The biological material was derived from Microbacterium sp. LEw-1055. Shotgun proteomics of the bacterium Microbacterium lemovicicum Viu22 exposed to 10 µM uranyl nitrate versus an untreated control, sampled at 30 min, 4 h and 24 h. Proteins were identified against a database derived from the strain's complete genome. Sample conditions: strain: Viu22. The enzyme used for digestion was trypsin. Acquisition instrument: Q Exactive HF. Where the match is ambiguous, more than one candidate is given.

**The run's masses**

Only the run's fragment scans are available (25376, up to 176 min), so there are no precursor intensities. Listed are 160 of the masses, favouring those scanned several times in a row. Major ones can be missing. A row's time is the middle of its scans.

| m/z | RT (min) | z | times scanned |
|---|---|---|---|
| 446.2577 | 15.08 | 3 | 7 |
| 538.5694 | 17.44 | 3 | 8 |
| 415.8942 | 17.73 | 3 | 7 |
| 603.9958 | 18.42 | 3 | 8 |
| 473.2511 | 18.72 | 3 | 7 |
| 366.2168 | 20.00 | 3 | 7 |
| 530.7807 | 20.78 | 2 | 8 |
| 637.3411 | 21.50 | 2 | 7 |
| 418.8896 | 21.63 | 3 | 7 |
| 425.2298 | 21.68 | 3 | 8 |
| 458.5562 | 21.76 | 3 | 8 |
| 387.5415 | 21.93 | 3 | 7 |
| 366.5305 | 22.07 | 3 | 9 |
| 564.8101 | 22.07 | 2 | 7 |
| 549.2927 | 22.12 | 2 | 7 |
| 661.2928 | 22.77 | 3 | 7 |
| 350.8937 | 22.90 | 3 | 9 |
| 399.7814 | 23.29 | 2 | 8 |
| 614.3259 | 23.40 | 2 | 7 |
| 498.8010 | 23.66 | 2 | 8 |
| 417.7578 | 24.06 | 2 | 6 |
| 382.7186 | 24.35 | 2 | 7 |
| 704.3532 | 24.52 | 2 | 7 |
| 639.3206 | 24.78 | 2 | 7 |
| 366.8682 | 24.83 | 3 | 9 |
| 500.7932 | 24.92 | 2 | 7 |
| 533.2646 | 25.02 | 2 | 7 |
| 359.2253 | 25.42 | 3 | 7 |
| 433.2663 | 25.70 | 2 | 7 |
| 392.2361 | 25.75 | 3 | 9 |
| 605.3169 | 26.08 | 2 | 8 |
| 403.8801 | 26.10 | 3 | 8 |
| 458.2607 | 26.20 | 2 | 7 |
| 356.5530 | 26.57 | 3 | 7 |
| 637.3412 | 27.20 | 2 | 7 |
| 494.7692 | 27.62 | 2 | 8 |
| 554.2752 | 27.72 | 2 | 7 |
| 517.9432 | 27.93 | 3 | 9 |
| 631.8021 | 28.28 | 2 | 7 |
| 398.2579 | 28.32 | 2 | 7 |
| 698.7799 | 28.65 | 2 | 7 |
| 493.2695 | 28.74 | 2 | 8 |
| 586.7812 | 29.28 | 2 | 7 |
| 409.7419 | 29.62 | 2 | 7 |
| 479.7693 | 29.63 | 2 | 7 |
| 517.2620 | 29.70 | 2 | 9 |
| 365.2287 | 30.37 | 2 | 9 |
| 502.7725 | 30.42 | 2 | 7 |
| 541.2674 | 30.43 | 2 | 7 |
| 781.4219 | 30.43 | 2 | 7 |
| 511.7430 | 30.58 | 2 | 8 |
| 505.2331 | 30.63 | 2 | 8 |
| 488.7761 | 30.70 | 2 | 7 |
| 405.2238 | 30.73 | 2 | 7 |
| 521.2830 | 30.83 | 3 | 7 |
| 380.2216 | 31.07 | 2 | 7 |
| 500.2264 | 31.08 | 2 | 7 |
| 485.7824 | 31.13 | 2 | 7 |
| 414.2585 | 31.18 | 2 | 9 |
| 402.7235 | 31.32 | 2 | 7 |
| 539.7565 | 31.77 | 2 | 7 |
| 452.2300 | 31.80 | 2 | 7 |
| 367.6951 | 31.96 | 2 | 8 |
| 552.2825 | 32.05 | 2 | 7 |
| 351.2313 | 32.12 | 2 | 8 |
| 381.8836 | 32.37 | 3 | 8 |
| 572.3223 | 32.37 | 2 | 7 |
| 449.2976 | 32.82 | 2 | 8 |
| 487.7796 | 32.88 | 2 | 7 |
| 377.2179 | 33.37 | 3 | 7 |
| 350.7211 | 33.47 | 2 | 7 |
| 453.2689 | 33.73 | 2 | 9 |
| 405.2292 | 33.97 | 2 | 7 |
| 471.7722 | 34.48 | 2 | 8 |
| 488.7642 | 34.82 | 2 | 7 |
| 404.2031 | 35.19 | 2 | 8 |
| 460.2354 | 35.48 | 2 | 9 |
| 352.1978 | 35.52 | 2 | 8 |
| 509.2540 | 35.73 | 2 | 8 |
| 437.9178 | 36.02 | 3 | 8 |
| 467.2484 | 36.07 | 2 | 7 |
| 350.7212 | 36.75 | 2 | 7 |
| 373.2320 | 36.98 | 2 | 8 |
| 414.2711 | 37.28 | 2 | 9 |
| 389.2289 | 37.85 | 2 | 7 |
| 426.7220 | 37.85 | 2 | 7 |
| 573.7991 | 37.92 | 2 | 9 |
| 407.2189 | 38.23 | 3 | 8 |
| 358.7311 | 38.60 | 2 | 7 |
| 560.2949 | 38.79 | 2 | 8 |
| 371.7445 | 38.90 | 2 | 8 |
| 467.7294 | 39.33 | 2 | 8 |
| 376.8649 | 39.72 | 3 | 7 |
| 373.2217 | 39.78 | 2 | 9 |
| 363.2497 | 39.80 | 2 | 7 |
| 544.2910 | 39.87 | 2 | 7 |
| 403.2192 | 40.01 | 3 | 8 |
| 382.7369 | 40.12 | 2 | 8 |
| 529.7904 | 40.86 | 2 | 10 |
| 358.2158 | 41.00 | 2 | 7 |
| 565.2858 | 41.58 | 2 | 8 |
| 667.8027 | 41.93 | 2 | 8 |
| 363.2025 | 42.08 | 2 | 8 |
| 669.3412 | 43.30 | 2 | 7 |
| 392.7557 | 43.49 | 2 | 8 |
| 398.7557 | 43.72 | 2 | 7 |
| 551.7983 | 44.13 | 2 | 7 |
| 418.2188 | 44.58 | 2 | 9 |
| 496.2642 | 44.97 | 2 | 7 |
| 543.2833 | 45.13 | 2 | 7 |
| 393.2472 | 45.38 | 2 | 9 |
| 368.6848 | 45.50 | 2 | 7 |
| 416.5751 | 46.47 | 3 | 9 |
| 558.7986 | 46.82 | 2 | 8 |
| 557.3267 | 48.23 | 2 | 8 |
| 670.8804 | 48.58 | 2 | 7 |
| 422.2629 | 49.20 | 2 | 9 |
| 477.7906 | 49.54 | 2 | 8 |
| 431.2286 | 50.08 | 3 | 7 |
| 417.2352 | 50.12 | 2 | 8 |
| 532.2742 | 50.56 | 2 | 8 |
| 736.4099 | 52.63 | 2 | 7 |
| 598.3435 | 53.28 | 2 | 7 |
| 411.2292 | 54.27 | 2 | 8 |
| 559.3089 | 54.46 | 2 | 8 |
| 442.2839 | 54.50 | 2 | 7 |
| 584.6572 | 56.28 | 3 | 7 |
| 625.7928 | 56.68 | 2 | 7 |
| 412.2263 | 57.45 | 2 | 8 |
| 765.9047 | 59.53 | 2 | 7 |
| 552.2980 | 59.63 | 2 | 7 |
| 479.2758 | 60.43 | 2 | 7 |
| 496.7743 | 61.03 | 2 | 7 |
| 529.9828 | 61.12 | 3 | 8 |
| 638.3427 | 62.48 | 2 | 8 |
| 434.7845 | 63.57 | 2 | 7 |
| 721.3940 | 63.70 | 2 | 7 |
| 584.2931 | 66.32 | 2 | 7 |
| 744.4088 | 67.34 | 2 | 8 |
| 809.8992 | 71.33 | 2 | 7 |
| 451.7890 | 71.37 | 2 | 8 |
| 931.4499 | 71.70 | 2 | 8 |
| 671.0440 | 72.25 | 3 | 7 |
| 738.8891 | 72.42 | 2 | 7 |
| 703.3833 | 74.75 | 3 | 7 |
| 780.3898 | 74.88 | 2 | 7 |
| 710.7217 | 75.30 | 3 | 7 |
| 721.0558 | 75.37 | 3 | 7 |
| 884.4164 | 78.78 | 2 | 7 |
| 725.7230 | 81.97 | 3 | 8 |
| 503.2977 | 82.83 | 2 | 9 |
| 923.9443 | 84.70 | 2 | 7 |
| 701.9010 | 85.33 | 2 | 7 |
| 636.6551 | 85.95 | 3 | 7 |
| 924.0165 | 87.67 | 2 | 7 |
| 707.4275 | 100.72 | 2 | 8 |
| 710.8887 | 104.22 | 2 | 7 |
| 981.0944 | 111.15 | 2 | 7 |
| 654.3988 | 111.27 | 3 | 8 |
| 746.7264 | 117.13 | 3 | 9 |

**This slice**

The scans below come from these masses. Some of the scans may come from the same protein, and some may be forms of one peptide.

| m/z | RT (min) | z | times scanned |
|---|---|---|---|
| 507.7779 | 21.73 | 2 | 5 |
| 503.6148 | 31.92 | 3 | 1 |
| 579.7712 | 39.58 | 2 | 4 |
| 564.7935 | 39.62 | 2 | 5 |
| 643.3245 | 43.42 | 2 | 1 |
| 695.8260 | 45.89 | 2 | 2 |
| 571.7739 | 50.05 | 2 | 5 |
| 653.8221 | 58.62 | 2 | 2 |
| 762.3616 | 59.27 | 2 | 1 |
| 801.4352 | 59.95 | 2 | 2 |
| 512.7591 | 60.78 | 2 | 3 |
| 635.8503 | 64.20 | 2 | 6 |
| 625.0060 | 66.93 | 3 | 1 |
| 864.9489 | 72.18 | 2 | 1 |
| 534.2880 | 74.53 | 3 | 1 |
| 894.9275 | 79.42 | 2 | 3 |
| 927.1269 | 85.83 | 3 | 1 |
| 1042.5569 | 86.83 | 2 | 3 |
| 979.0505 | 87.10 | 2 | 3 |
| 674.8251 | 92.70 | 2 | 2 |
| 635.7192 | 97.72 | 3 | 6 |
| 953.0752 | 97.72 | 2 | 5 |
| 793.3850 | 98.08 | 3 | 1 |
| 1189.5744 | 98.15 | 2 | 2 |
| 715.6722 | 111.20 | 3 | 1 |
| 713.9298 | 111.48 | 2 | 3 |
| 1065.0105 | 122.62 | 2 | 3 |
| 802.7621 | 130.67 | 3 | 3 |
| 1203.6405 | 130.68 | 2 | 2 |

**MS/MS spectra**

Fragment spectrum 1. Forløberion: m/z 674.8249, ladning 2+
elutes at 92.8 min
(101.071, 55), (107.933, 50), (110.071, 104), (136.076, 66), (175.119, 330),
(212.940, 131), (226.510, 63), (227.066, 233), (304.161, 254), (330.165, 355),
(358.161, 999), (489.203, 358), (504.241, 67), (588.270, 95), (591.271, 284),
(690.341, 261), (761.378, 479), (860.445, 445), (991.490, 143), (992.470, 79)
Fragment ions: [(175.119, "y1"), (304.161, "y2"), (504.241, "y4"), (591.271, "y5"), (690.341, "y6"), (761.378, "y7"), (860.445, "y8"), (991.490, "y9"), (358.161, "b3"), (489.203, "b4"), (588.270, "b5"), (227.066, "b2-18"), (330.165, "a3")]
Suggested sequence: (ac)-SDLMVAVSAEER
Estimated confidence: 0.99

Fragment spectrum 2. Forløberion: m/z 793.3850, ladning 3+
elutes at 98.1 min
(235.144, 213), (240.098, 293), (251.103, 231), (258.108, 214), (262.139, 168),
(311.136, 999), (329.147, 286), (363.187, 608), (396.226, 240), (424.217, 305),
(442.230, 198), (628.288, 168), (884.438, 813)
Fragment ions: [(262.139, "y2"), (363.187, "y3"), (884.438, "y8"), (258.108, "b2"), (329.147, "b3"), (442.230, "b4"), (240.098, "b2-18"), (311.136, "b3-18"), (424.217, "b4-18"), (251.103, "int YS")]
Suggested sequence: EQAIINGDIDYYVGTYSITDK
Estimated confidence: 0.85
Alternatives: something unlisted [0.15]
From: ABC transporter substrate-binding protein (MTE01_06400, A0A4Y3QHR8, Microbacterium testaceum)

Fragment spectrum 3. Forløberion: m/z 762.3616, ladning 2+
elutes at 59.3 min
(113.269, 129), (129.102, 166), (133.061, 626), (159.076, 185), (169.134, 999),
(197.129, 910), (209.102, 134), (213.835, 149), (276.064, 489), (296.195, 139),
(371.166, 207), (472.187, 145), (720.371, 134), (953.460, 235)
Fragment ions: [(371.166, "y4"), (953.460, "y10"), (276.064, "b2"), (472.187, "b4"), (296.195, "int PVV")]
Suggested sequence: DC(cam)PVVPIETAAHAGS
Estimated confidence: 0.90

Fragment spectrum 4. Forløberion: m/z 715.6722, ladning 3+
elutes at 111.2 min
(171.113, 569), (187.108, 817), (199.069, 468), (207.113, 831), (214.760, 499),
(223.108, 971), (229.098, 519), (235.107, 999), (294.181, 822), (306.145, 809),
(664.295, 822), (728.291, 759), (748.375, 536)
Fragment ions: [(294.181, "y2"), (728.291, "y6"), (235.107, "b2"), (306.145, "b3"), (664.295, "y6-64"), (207.113, "a2"), (171.113, "int LG")]
Suggested sequence: YAALTDILGAEDALGDM(ox)DFK
Estimated confidence: 0.90
From: Polyribonucleotide nucleotidyltransferase (pnp, A0A147FAR1, Microbacterium testaceum)

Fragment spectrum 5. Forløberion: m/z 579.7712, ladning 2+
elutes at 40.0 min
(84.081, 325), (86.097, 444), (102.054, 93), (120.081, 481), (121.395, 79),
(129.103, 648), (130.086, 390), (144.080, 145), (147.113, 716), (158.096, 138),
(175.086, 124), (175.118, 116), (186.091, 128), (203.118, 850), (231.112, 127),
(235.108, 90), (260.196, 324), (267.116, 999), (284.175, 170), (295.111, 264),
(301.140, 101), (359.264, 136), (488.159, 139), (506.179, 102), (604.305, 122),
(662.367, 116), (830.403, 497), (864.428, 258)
Fragment ions: [(147.113, "y1"), (260.196, "y2"), (359.264, "y3"), (662.367, "y6"), (864.428, "y8"), (295.111, "b2"), (129.103, "y1-18"), (130.086, "y1-17"), (231.112, "b2-64"), (267.116, "a2"), (235.108, "int FS"), (84.081, "immonium K-17"), (86.097, "immonium L/I"), (102.054, "immonium E"), (120.081, "immonium F")]
Suggested sequence: M(ox)FSDSSEVLK
Estimated confidence: 0.99

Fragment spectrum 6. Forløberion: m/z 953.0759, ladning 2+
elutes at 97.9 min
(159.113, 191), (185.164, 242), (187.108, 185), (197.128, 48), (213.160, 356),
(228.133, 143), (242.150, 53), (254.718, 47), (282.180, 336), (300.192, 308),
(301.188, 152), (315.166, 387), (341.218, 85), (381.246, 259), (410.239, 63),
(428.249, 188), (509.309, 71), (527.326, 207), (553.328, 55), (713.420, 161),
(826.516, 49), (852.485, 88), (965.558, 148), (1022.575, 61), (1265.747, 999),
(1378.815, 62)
Fragment ions: [(301.188, "y3"), (713.420, "y7"), (1265.747, "y12"), (213.160, "b2"), (300.192, "b3"), (282.180, "b3-18"), (381.246, "b4-18"), (509.309, "b5-18"), (185.164, "a2"), (159.113, "int SV-28"), (187.108, "int SV"), (197.128, "int PV"), (228.133, "int VQ"), (242.150, "int QI"), (315.166, "int SVQ"), (341.218, "int VQI"), (428.249, "int ISVQ")]
Suggested sequence: VISVQIPVDKIGELIGPK
Estimated confidence: 0.90
From: Polyribonucleotide nucleotidyltransferase (pnp, A0A147FAR1, Microbacterium testaceum)

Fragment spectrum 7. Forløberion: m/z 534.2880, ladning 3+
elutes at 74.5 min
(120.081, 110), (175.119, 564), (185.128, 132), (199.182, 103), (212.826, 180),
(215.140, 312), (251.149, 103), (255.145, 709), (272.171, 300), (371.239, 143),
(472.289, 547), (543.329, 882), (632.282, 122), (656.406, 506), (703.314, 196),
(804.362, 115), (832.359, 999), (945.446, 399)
Fragment ions: [(175.119, "y1"), (272.171, "y2"), (371.239, "y3"), (472.289, "y4"), (543.329, "y5"), (656.406, "y6"), (632.282, "b6"), (703.314, "b7"), (832.359, "b8"), (945.446, "b9"), (255.145, "y2-17"), (804.362, "a8"), (185.128, "int LA")]
Suggested sequence: GRDMTAAELLATVPR
Estimated confidence: 0.99

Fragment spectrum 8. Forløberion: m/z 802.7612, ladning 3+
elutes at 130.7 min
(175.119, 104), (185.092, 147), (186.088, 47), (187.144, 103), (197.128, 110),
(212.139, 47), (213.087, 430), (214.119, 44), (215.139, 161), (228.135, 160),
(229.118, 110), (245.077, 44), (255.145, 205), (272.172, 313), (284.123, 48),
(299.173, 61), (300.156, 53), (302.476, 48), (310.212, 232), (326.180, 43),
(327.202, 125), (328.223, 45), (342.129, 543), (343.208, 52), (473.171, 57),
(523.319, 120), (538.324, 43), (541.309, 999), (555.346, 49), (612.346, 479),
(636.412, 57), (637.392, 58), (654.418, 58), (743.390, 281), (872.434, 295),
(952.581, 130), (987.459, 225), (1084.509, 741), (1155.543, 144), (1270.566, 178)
Fragment ions: [(175.119, "y1"), (272.172, "y2"), (343.208, "y3"), (541.309, "y5"), (612.346, "y6"), (743.390, "y7"), (872.434, "y8"), (987.459, "y9"), (1084.509, "y10"), (1155.543, "y11"), (1270.566, "y12"), (215.139, "b2"), (328.223, "b3"), (555.346, "b5"), (654.418, "b6"), (952.581, "b9"), (255.145, "y2-17"), (326.180, "y3-17"), (214.119, "y4-17(2+)"), (197.128, "b2-18"), (310.212, "b3-18"), (538.324, "b5-17"), (636.412, "b6-18"), (637.392, "b6-17"), (187.144, "a2"), (185.092, "int PD-28"), (186.088, "int NA"), (213.087, "int PD"), (228.135, "int LN"), (229.118, "int ID"), (245.077, "int DE"), (284.123, "int DAP"), (299.173, "int LNA"), (300.156, "int AID"), (327.202, "int LNV"), (342.129, "int PDE"), (473.171, "int PDEM")]
Suggested sequence: LTILNVLNAAIDAPDEMAPTAPR
Estimated confidence: 0.99
From: Polyribonucleotide nucleotidyltransferase (pnp, A0A147FAR1, Microbacterium testaceum)

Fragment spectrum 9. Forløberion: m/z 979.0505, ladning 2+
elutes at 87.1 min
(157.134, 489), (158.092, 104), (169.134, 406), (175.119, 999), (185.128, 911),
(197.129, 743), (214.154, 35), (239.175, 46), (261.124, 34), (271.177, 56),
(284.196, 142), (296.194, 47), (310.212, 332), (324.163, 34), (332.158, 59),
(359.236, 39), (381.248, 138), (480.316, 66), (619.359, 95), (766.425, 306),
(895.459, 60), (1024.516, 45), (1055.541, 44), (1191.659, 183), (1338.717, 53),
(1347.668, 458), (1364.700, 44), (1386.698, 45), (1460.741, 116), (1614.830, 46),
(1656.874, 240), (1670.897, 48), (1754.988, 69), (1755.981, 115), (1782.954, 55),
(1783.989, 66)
Fragment ions: [(175.119, "y1"), (359.236, "y3"), (619.359, "y5"), (766.425, "y6"), (895.459, "y7"), (1024.516, "y8"), (1364.700, "y11"), (185.128, "b2"), (284.196, "b3"), (381.248, "b4"), (480.316, "b5"), (1191.659, "b11"), (1338.717, "b12"), (1782.954, "b16"), (158.092, "y1-17"), (271.177, "y2-17"), (1347.668, "y11-17"), (1460.741, "y12-17"), (1656.874, "y14-17"), (1754.988, "y15-18"), (157.134, "a2"), (169.134, "int VP-28"), (197.129, "int VP"), (261.124, "int PY"), (296.194, "int VPV"), (310.212, "int LVP"), (332.158, "int PYA"), (1755.981, "y15-18 isotope")]
Suggested sequence: ALVPVLPSREEFPYAIR
Estimated confidence: 0.99
From: Polyribonucleotide nucleotidyltransferase (pnp, A0A147FAR1, Microbacterium testaceum)

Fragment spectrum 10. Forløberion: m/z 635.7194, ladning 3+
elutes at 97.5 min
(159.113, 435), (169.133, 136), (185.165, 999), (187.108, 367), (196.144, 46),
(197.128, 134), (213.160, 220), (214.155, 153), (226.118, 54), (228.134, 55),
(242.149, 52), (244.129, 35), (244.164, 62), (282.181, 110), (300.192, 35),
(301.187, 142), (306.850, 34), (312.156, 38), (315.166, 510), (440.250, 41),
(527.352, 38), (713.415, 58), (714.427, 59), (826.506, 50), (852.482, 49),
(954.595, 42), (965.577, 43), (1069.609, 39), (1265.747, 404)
The same neutral mass as scan 6, at another charge and at about the same time. Shared peaks include scan 6's b2, b3, y3, y7 and y12.
Fragment ions: [(244.164, "y2"), (301.187, "y3"), (527.352, "y5"), (713.415, "y7"), (826.506, "y8"), (954.595, "y9"), (1069.609, "y10"), (1265.747, "y12"), (213.160, "b2"), (300.192, "b3"), (282.181, "b3-18"), (185.165, "a2"), (159.113, "int SV-28"), (169.133, "int PV-28"), (187.108, "int SV"), (197.128, "int PV"), (214.155, "int QI-28"), (228.134, "int VQ"), (242.149, "int QI"), (244.129, "int DK"), (312.156, "int PVD"), (315.166, "int SVQ"), (440.250, "int PVDK")]
Suggested sequence: VISVQIPVDKIGELIGPK
Estimated confidence: 0.99
From: Polyribonucleotide nucleotidyltransferase (pnp, A0A147FAR1, Microbacterium testaceum)

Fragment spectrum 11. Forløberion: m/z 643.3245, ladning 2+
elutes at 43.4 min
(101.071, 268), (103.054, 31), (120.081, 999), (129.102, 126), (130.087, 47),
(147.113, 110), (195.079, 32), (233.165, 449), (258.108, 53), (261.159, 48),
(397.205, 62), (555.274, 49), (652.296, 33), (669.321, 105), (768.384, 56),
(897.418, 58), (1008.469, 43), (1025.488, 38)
Fragment ions: [(147.113, "y1"), (397.205, "y3"), (555.274, "y5"), (669.321, "y6"), (768.384, "y7"), (897.418, "y8"), (1025.488, "y9"), (261.159, "b2"), (129.102, "y1-18"), (130.087, "y1-17"), (652.296, "y6-17"), (1008.469, "y9-17"), (233.165, "a2"), (258.108, "int QE"), (101.071, "immonium Q"), (120.081, "immonium F")]
Suggested sequence: FLQEVNGTSYK
Estimated confidence: 0.99

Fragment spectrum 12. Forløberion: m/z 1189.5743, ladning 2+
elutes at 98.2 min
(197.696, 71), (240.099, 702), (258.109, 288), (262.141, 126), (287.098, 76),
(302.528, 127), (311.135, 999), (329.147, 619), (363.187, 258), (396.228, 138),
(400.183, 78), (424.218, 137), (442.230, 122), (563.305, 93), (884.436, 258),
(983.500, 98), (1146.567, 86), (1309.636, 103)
Same neutral mass as scan 2, at another charge and at about the same time. The peaks in common include scan 2's b2, b3, b4, y2, y3 and y8.
Fragment ions: [(262.141, "y2"), (363.187, "y3"), (563.305, "y5"), (884.436, "y8"), (983.500, "y9"), (1146.567, "y10"), (1309.636, "y11"), (258.109, "b2"), (329.147, "b3"), (442.230, "b4"), (240.099, "b2-18"), (311.135, "b3-18"), (424.218, "b4-18"), (287.098, "int NGD"), (400.183, "int INGD")]
Suggested sequence: EQAIINGDIDYYVGTYSITDK
Estimated confidence: 0.95
From: ABC transporter substrate-binding protein (MTE01_06400, A0A4Y3QHR8, Microbacterium testaceum)

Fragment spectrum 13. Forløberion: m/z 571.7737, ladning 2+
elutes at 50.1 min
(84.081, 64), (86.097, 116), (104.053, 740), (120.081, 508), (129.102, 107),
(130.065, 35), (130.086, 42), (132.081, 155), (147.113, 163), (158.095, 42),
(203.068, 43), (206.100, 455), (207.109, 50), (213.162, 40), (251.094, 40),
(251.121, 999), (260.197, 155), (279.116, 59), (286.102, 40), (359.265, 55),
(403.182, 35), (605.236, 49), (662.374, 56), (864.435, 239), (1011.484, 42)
Relative to scan 5, the neutral mass is about 16.00 Da lighter. The peaks in common include scan 5's y1, y2, y3, y6 and y8. Moved by the same mass: scan 5's b2 to 279.116.
Fragment ions: [(147.113, "y1"), (260.197, "y2"), (359.265, "y3"), (662.374, "y6"), (864.435, "y8"), (279.116, "b2"), (129.102, "y1-18"), (130.086, "y1-17"), (251.121, "a2"), (203.068, "int SD"), (213.162, "int VL"), (403.182, "int SSEV"), (84.081, "immonium K-17"), (86.097, "immonium L/I"), (104.053, "immonium M"), (120.081, "immonium F")]
Suggested sequence: MFSDSSEVLK
Estimated confidence: 0.99

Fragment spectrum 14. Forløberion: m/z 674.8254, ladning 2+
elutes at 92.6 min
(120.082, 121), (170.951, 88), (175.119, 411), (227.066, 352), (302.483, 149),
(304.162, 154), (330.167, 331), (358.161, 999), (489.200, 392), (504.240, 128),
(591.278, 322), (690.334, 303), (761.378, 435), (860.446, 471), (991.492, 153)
The same precursor as scan 1 and at about the same time. Shared peaks include scan 1's y1, y2, y4, y5, y6, y7, y8 and y9.
Fragment ions: [(175.119, "y1"), (304.162, "y2"), (504.240, "y4"), (591.278, "y5"), (690.334, "y6"), (761.378, "y7"), (860.446, "y8"), (991.492, "y9"), (358.161, "b3"), (489.200, "b4"), (227.066, "b2-18"), (330.167, "a3")]
Suggested sequence: (ac)-SDLMVAVSAEER
Estimated confidence: 0.99

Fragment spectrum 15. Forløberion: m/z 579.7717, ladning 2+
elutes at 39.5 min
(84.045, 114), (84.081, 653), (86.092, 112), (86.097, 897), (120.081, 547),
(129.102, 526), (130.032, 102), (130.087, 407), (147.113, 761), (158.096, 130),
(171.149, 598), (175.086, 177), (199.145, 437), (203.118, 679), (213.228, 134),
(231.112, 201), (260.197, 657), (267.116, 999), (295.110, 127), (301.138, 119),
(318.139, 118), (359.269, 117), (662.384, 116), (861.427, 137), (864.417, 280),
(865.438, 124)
The same precursor as scan 5 and at about the same time. Recurring here: that scan's b2, y1, y2, y3 and y8.
Fragment ions: [(147.113, "y1"), (260.197, "y2"), (359.269, "y3"), (662.384, "y6"), (864.417, "y8"), (295.110, "b2"), (129.102, "y1-18"), (130.087, "y1-17"), (231.112, "b2-64"), (267.116, "a2"), (84.045, "immonium E-18"), (84.081, "immonium K-17"), (86.097, "immonium L/I"), (120.081, "immonium F")]
Suggested sequence: M(ox)FSDSSEVLK
Estimated confidence: 0.99

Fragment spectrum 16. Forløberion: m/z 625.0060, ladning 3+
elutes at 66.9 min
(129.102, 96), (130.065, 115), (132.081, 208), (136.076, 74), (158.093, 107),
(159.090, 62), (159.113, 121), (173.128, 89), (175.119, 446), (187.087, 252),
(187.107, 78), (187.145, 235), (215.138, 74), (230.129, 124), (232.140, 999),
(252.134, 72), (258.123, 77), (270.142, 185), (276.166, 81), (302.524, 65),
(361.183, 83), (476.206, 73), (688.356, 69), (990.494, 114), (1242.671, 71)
Fragment ions: [(175.119, "y1"), (232.140, "y2"), (476.206, "y4"), (688.356, "y6"), (1242.671, "y11"), (187.107, "b2"), (158.093, "y1-17"), (270.142, "b3-18"), (159.113, "a2"), (187.145, "int TI-28"), (215.138, "int TI")]
Suggested sequence: VSTITEADRIVVLEDGR
Estimated confidence: 0.90

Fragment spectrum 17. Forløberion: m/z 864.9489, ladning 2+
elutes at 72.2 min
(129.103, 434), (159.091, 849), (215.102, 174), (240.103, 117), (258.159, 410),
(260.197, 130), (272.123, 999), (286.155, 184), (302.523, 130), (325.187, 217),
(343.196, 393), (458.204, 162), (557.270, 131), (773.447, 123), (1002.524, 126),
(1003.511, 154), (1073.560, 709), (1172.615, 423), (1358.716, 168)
Fragment ions: [(260.197, "y2"), (773.447, "y8"), (1002.524, "y10"), (1073.560, "y11"), (1172.615, "y12"), (1358.716, "y13"), (215.102, "b2"), (272.123, "b3"), (557.270, "b5"), (129.103, "y1-18"), (258.159, "int VW-28"), (286.155, "int VW"), (458.204, "int DGVW"), (159.091, "immonium W")]
Suggested sequence: VDGVWVANDTNAAGVIK
Estimated confidence: 0.99

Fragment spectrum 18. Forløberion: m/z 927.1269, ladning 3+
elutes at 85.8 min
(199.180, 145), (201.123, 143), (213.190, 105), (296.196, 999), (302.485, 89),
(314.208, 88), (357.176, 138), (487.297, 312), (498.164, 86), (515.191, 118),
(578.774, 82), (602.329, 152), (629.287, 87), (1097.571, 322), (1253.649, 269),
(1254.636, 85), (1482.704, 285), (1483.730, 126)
Fragment ions: [(487.297, "y4"), (602.329, "y5"), (1097.571, "y10"), (1253.649, "y12"), (1482.704, "y14"), (201.123, "b2"), (314.208, "b3"), (296.196, "b3-18"), (357.176, "int LDQ"), (515.191, "int PDGMN")]
Suggested sequence: VTLIGADPDGMNINDGVGSTHLDQLAR
Estimated confidence: 0.90

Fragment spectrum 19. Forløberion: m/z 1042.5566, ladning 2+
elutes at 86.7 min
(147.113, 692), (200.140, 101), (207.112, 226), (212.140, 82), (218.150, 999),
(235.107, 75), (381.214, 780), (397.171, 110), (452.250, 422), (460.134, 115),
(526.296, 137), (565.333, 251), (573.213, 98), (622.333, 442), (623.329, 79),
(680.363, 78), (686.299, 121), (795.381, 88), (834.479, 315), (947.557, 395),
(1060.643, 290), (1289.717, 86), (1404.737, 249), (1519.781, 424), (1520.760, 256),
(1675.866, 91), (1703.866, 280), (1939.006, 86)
Fragment ions: [(147.113, "y1"), (218.150, "y2"), (381.214, "y3"), (452.250, "y4"), (565.333, "y5"), (680.363, "y6"), (795.381, "y7"), (622.333, "b6"), (834.479, "b8"), (947.557, "b9"), (1060.643, "b10"), (1289.717, "b12"), (1404.737, "b13"), (1519.781, "b14"), (1703.866, "b16"), (200.140, "y2-18"), (207.112, "int AY-28"), (235.107, "int AY")]
Suggested sequence: GVPRPDLVLLNDDDLAYAK
Estimated confidence: 0.99

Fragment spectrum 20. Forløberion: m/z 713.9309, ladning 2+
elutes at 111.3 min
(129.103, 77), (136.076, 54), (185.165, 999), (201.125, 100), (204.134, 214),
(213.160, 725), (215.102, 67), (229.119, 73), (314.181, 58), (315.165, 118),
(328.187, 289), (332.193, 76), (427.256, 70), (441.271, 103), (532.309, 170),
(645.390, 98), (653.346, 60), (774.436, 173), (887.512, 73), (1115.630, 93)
Fragment ions: [(204.134, "y2"), (332.193, "y3"), (532.309, "y5"), (645.390, "y6"), (774.436, "y7"), (887.512, "y8"), (1115.630, "y10"), (213.160, "b2"), (427.256, "b4"), (129.103, "y1-18"), (314.181, "y3-18"), (315.165, "y3-17"), (185.165, "a2"), (201.125, "int LS"), (215.102, "int VD"), (229.119, "int DL"), (328.187, "int LVD"), (441.271, "int LVDL")]
Suggested sequence: VLVDLIELSLQGK
Estimated confidence: 0.85
Alternatives: VLVDLIELSIQGK [0.15]
From: DNA-binding protein (RSA3_02715, A0A147FB76, Microbacterium testaceum)

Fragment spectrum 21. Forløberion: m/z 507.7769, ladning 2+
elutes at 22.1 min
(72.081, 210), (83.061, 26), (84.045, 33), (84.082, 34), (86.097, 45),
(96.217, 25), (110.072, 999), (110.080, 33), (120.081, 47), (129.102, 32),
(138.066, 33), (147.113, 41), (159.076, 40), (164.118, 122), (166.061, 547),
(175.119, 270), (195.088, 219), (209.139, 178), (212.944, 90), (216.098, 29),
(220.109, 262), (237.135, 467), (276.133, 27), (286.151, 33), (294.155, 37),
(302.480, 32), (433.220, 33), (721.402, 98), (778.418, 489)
Fragment ions: [(175.119, "y1"), (721.402, "y6"), (778.418, "y7"), (237.135, "b2"), (294.155, "b3"), (286.151, "y2-17"), (433.220, "y3-17"), (209.139, "a2"), (159.076, "int SA"), (195.088, "int HG"), (216.098, "int GSA"), (276.133, "int FQ"), (72.081, "immonium V"), (84.045, "immonium Q-17"), (86.097, "immonium L/I"), (110.072, "immonium H"), (120.081, "immonium F")]
Suggested sequence: VHGSAIFQR
Estimated confidence: 0.90
From: Polyribonucleotide nucleotidyltransferase (pnp, A0A147FAR1, Microbacterium testaceum)

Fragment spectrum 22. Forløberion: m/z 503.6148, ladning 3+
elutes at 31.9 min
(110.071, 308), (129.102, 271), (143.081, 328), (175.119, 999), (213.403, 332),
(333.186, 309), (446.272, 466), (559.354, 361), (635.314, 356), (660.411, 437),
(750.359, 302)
Fragment ions: [(175.119, "y1"), (333.186, "y3"), (446.272, "y4"), (559.354, "y5"), (660.411, "y6"), (750.359, "b8"), (143.081, "int AA"), (110.071, "immonium H")]
Suggested sequence: AHREGGAAVTLLSAR
Estimated confidence: 0.90

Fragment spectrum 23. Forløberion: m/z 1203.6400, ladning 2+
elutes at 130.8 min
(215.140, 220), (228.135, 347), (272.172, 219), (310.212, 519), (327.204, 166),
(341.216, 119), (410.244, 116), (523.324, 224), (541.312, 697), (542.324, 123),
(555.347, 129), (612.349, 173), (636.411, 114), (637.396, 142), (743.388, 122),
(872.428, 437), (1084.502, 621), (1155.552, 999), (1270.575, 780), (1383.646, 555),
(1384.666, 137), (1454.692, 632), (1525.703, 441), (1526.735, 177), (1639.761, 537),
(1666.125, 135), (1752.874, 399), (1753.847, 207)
The same neutral mass as scan 8, at another charge and at about the same time. Recurring here: scan 8's y2, y5, y6, y7, y8, y10, y11 and y12.
Fragment ions: [(272.172, "y2"), (541.312, "y5"), (612.349, "y6"), (743.388, "y7"), (872.428, "y8"), (1084.502, "y10"), (1155.552, "y11"), (1270.575, "y12"), (1383.646, "y13"), (1454.692, "y14"), (1525.703, "y15"), (1639.761, "y16"), (1752.874, "y17"), (215.140, "b2"), (555.347, "b5"), (310.212, "b3-18"), (636.411, "b6-18"), (637.396, "b6-17"), (228.135, "int LN"), (327.204, "int LNV"), (341.216, "int ILN")]
Suggested sequence: LTILNVLNAAIDAPDEMAPTAPR
Estimated confidence: 0.99
From: Polyribonucleotide nucleotidyltransferase (pnp, A0A147FAR1, Microbacterium testaceum)

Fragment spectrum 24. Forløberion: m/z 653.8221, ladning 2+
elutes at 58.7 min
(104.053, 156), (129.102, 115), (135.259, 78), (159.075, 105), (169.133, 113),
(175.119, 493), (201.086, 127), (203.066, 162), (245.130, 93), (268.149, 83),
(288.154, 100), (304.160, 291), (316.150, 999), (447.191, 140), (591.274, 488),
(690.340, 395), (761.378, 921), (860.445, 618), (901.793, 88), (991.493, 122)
Compared with scan 1, this peptide measures about 42.01 Da lighter. The peaks in common include that scan's y1, y2, y5, y6, y7, y8 and y9. Moved by the same mass: scan 1's b3 to 316.150, b4 to 447.191.
Fragment ions: [(175.119, "y1"), (304.160, "y2"), (591.274, "y5"), (690.340, "y6"), (761.378, "y7"), (860.445, "y8"), (991.493, "y9"), (203.066, "b2"), (316.150, "b3"), (447.191, "b4"), (288.154, "a3"), (159.075, "int SA"), (201.086, "int AE"), (245.130, "int LM"), (104.053, "immonium M")]
Suggested sequence: SDLMVAVSAEER
Estimated confidence: 0.99

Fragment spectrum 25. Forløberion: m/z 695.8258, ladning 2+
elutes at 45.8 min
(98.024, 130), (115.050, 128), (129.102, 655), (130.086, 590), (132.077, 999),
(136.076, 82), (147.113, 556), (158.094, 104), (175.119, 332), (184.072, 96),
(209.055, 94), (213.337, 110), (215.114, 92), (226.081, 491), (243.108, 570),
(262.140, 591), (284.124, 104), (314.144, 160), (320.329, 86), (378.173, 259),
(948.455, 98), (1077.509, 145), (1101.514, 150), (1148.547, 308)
Fragment ions: [(147.113, "y1"), (284.124, "y2"), (948.455, "y8"), (1077.509, "y9"), (1148.547, "y10"), (243.108, "b2"), (314.144, "b3"), (129.102, "y1-18"), (130.086, "y1-17"), (226.081, "b2-17"), (215.114, "a2"), (136.076, "immonium Y")]
Suggested sequence: NQAETLSYSIDK with a sodium ion in place of a proton (+21.982 Da); the site is not settled
Estimated confidence: 0.40
Alternatives: something unlisted [0.60]

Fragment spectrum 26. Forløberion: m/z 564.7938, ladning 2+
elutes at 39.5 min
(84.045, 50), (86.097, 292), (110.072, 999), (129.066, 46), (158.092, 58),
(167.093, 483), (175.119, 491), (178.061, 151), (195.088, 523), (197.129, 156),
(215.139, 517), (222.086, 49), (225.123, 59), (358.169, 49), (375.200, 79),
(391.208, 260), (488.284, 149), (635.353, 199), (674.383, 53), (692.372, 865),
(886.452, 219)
Fragment ions: [(175.119, "y1"), (375.200, "y3"), (488.284, "y4"), (635.353, "y5"), (692.372, "y6"), (886.452, "y8"), (158.092, "y1-17"), (358.169, "y3-17"), (225.123, "b2-18"), (215.139, "a2"), (167.093, "int GH-28"), (195.088, "int GH"), (84.045, "immonium E-18"), (86.097, "immonium L/I"), (110.072, "immonium H")]
Suggested sequence: EIGHGFLAER
Estimated confidence: 0.99
From: Polyribonucleotide nucleotidyltransferase (pnp, A0A147FAR1, Microbacterium testaceum)

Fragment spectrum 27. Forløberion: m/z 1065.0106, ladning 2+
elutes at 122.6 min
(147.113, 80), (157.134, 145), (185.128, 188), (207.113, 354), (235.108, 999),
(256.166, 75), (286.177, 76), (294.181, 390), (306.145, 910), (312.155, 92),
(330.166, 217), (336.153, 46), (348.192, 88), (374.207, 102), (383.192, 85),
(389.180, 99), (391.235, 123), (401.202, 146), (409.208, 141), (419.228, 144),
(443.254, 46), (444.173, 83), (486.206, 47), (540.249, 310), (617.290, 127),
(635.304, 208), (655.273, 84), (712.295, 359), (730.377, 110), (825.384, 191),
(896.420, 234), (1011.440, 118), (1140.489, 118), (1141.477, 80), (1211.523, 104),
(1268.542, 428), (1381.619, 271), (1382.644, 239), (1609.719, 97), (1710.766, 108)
Compared with scan 4, the neutral mass is about 15.99 Da lighter. Shared peaks include scan 4's b2, b3 and y2. Shifted by that mass: that scan's y6 to 712.295.
Fragment ions: [(147.113, "y1"), (294.181, "y2"), (409.208, "y3"), (540.249, "y4"), (655.273, "y5"), (712.295, "y6"), (825.384, "y7"), (896.420, "y8"), (1011.440, "y9"), (1140.489, "y10"), (1211.523, "y11"), (1268.542, "y12"), (1381.619, "y13"), (1609.719, "y15"), (1710.766, "y16"), (235.108, "b2"), (306.145, "b3"), (419.228, "b4"), (635.304, "b6"), (617.290, "b6-18"), (730.377, "b7-18"), (207.113, "a2"), (391.235, "a4"), (157.134, "int AL-28"), (185.128, "int AL"), (256.166, "int AAL"), (286.177, "int ALT"), (312.155, "int LTD-18"), (330.166, "int LTD"), (401.202, "int ALTD")]
Suggested sequence: YAALTDILGAEDALGDMDFK
Estimated confidence: 0.99
From: Polyribonucleotide nucleotidyltransferase (pnp, A0A147FAR1, Microbacterium testaceum)

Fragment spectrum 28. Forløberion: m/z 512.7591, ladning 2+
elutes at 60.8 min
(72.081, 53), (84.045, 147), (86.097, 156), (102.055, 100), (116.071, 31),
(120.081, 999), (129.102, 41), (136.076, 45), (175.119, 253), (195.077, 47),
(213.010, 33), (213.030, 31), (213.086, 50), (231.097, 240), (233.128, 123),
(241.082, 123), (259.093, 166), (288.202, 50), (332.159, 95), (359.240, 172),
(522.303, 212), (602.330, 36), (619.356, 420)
Relative to scan 9, the neutral mass is about 932.58 Da lighter. The peaks in common include scan 9's y1, y3 and y5.
Fragment ions: [(175.119, "y1"), (288.202, "y2"), (359.240, "y3"), (522.303, "y4"), (619.356, "y5"), (259.093, "b2"), (602.330, "y5-17"), (241.082, "b2-18"), (102.055, "a1"), (231.097, "a2"), (332.159, "int PYA"), (84.045, "immonium E-18"), (86.097, "immonium L/I"), (120.081, "immonium F"), (136.076, "immonium Y")]
Suggested sequence: EEFPYAIR
Estimated confidence: 0.99
From: Polyribonucleotide nucleotidyltransferase (pnp, A0A147FAR1, Microbacterium testaceum)

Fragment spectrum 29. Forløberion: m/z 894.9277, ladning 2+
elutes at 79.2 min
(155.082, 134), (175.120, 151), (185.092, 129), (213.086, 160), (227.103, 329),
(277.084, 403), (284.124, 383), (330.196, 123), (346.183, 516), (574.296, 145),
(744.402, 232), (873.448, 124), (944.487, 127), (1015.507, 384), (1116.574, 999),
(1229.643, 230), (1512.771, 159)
Fragment ions: [(175.120, "y1"), (346.183, "y3"), (574.296, "y5"), (744.402, "y7"), (873.448, "y8"), (944.487, "y9"), (1015.507, "y10"), (1116.574, "y11"), (1229.643, "y12"), (1512.771, "y15"), (277.084, "b2"), (213.086, "b2-64"), (155.082, "int GP"), (227.103, "int PE"), (284.124, "int EGP")]
Suggested sequence: M(ox)EGPEITAAEAVLDNGR
Estimated confidence: 0.99
From: Polyribonucleotide nucleotidyltransferase (pnp, A0A147FAR1, Microbacterium testaceum)

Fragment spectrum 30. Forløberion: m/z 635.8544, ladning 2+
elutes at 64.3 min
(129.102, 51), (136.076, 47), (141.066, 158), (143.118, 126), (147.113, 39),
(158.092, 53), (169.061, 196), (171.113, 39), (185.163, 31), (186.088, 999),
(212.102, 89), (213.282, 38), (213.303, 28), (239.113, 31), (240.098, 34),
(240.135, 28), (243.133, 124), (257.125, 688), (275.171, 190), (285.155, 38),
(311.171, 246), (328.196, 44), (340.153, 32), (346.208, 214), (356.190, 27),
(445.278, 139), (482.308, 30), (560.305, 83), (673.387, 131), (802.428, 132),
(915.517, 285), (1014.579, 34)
Fragment ions: [(147.113, "y1"), (275.171, "y3"), (346.208, "y4"), (445.278, "y5"), (560.305, "y6"), (673.387, "y7"), (802.428, "y8"), (915.517, "y9"), (1014.579, "y10"), (186.088, "b2"), (257.125, "b3"), (356.190, "b4"), (129.102, "y1-18"), (328.196, "y7-18(2+)"), (169.061, "b2-17"), (239.113, "b3-18"), (240.098, "b3-17"), (158.092, "a2"), (143.118, "int AV-28"), (171.113, "int AV"), (243.133, "int LE"), (285.155, "int NAV")]
Suggested sequence: ANAVLELDVAGAK
Estimated confidence: 0.99

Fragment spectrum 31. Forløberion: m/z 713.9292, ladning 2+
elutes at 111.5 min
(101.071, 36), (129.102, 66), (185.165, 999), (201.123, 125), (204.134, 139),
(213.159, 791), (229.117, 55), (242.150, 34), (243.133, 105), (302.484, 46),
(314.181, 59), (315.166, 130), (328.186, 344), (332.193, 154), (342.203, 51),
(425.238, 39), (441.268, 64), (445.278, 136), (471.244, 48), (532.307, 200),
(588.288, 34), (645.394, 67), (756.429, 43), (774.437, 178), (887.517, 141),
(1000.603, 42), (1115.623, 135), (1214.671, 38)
Same precursor as scan 20 and at about the same time. The peaks in common include that scan's b2, y2, y3, y5, y6, y7, y8 and y10.
Fragment ions: [(204.134, "y2"), (332.193, "y3"), (445.278, "y4"), (532.307, "y5"), (645.394, "y6"), (774.437, "y7"), (887.517, "y8"), (1000.603, "y9"), (1115.623, "y10"), (213.159, "b2"), (129.102, "y1-18"), (314.181, "y3-18"), (315.166, "y3-17"), (756.429, "y7-18"), (185.165, "a2"), (201.123, "int LS"), (229.117, "int DL"), (242.150, "int LQ"), (243.133, "int IE"), (328.186, "int LVD"), (342.203, "int DLI"), (441.268, "int LVDL"), (471.244, "int DLIE"), (101.071, "immonium Q")]
Suggested sequence: VLVDLIELSLQGK
Estimated confidence: 0.85
Alternatives: VLVDLIELSIQGK [0.15]
From: DNA-binding protein (RSA3_02715, A0A147FB76, Microbacterium testaceum)

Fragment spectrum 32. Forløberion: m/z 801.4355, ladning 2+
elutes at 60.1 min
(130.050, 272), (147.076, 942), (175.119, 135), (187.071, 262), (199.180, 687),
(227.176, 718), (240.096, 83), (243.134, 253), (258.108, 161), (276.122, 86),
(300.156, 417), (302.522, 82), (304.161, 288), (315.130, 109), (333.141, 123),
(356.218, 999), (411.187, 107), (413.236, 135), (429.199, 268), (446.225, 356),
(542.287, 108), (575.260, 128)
Fragment ions: no assignments
Suggested sequence: unidentified

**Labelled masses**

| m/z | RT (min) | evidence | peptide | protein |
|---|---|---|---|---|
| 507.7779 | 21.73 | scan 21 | VHGSAIFQR | pnp |
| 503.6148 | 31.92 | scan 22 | AHREGGAAVTLLSAR | - |
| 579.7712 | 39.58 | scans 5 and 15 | M(ox)FSDSSEVLK | - |
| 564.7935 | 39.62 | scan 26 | EIGHGFLAER | pnp |
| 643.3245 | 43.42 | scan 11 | FLQEVNGTSYK | - |
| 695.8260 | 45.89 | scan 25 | NQAETLSYSIDK + a sodium ion in place of a proton (+21.982 Da) (site open) (only a guess) | - |
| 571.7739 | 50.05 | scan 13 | MFSDSSEVLK | - |
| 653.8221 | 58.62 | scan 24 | SDLMVAVSAEER | - |
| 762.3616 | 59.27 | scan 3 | DC(cam)PVVPIETAAHAGS | - |
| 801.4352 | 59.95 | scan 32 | unknown | - |
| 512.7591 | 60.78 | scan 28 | EEFPYAIR | pnp |
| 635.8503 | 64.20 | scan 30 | ANAVLELDVAGAK | - |
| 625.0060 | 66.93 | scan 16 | VSTITEADRIVVLEDGR | - |
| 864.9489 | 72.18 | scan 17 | VDGVWVANDTNAAGVIK | - |
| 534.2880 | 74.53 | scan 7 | GRDMTAAELLATVPR | - |
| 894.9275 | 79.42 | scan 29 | M(ox)EGPEITAAEAVLDNGR | pnp |
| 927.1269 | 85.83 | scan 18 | VTLIGADPDGMNINDGVGSTHLDQLAR | - |
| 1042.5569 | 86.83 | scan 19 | GVPRPDLVLLNDDDLAYAK | - |
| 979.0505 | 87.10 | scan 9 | ALVPVLPSREEFPYAIR | pnp |
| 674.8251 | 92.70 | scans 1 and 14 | (ac)-SDLMVAVSAEER | - |
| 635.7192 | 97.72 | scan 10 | VISVQIPVDKIGELIGPK | pnp |
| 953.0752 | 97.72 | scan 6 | VISVQIPVDKIGELIGPK | pnp |
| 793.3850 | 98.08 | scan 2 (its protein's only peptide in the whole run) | EQAIINGDIDYYVGTYSITDK | ABC transporter substrate-binding protein (A0A4Y3QHR8) (rests on one peptide) |
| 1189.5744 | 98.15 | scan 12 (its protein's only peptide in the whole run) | EQAIINGDIDYYVGTYSITDK | ABC transporter substrate-binding protein (A0A4Y3QHR8) (rests on one peptide) |
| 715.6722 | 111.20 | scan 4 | YAALTDILGAEDALGDM(ox)DFK | pnp |
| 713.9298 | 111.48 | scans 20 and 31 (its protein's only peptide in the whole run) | VLVDLIELSLQGK | DNA-binding protein (A0A147FB76) (rests on one peptide) |
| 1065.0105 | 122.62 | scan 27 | YAALTDILGAEDALGDMDFK | pnp |
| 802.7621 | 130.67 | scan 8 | LTILNVLNAAIDAPDEMAPTAPR | pnp |
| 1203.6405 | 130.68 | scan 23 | LTILNVLNAAIDAPDEMAPTAPR | pnp |

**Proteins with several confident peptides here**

- Scans 4, 6, 8, 9, 10, 21, 23, 26, 27, 28 and 29: 8 peptides of Polyribonucleotide nucleotidyltransferase (pnp, A0A147FAR1, Microbacterium testaceum). These scans cover residues 1-17, 374-382, 437-463, 516-535 and 572-612 of its 765 residues.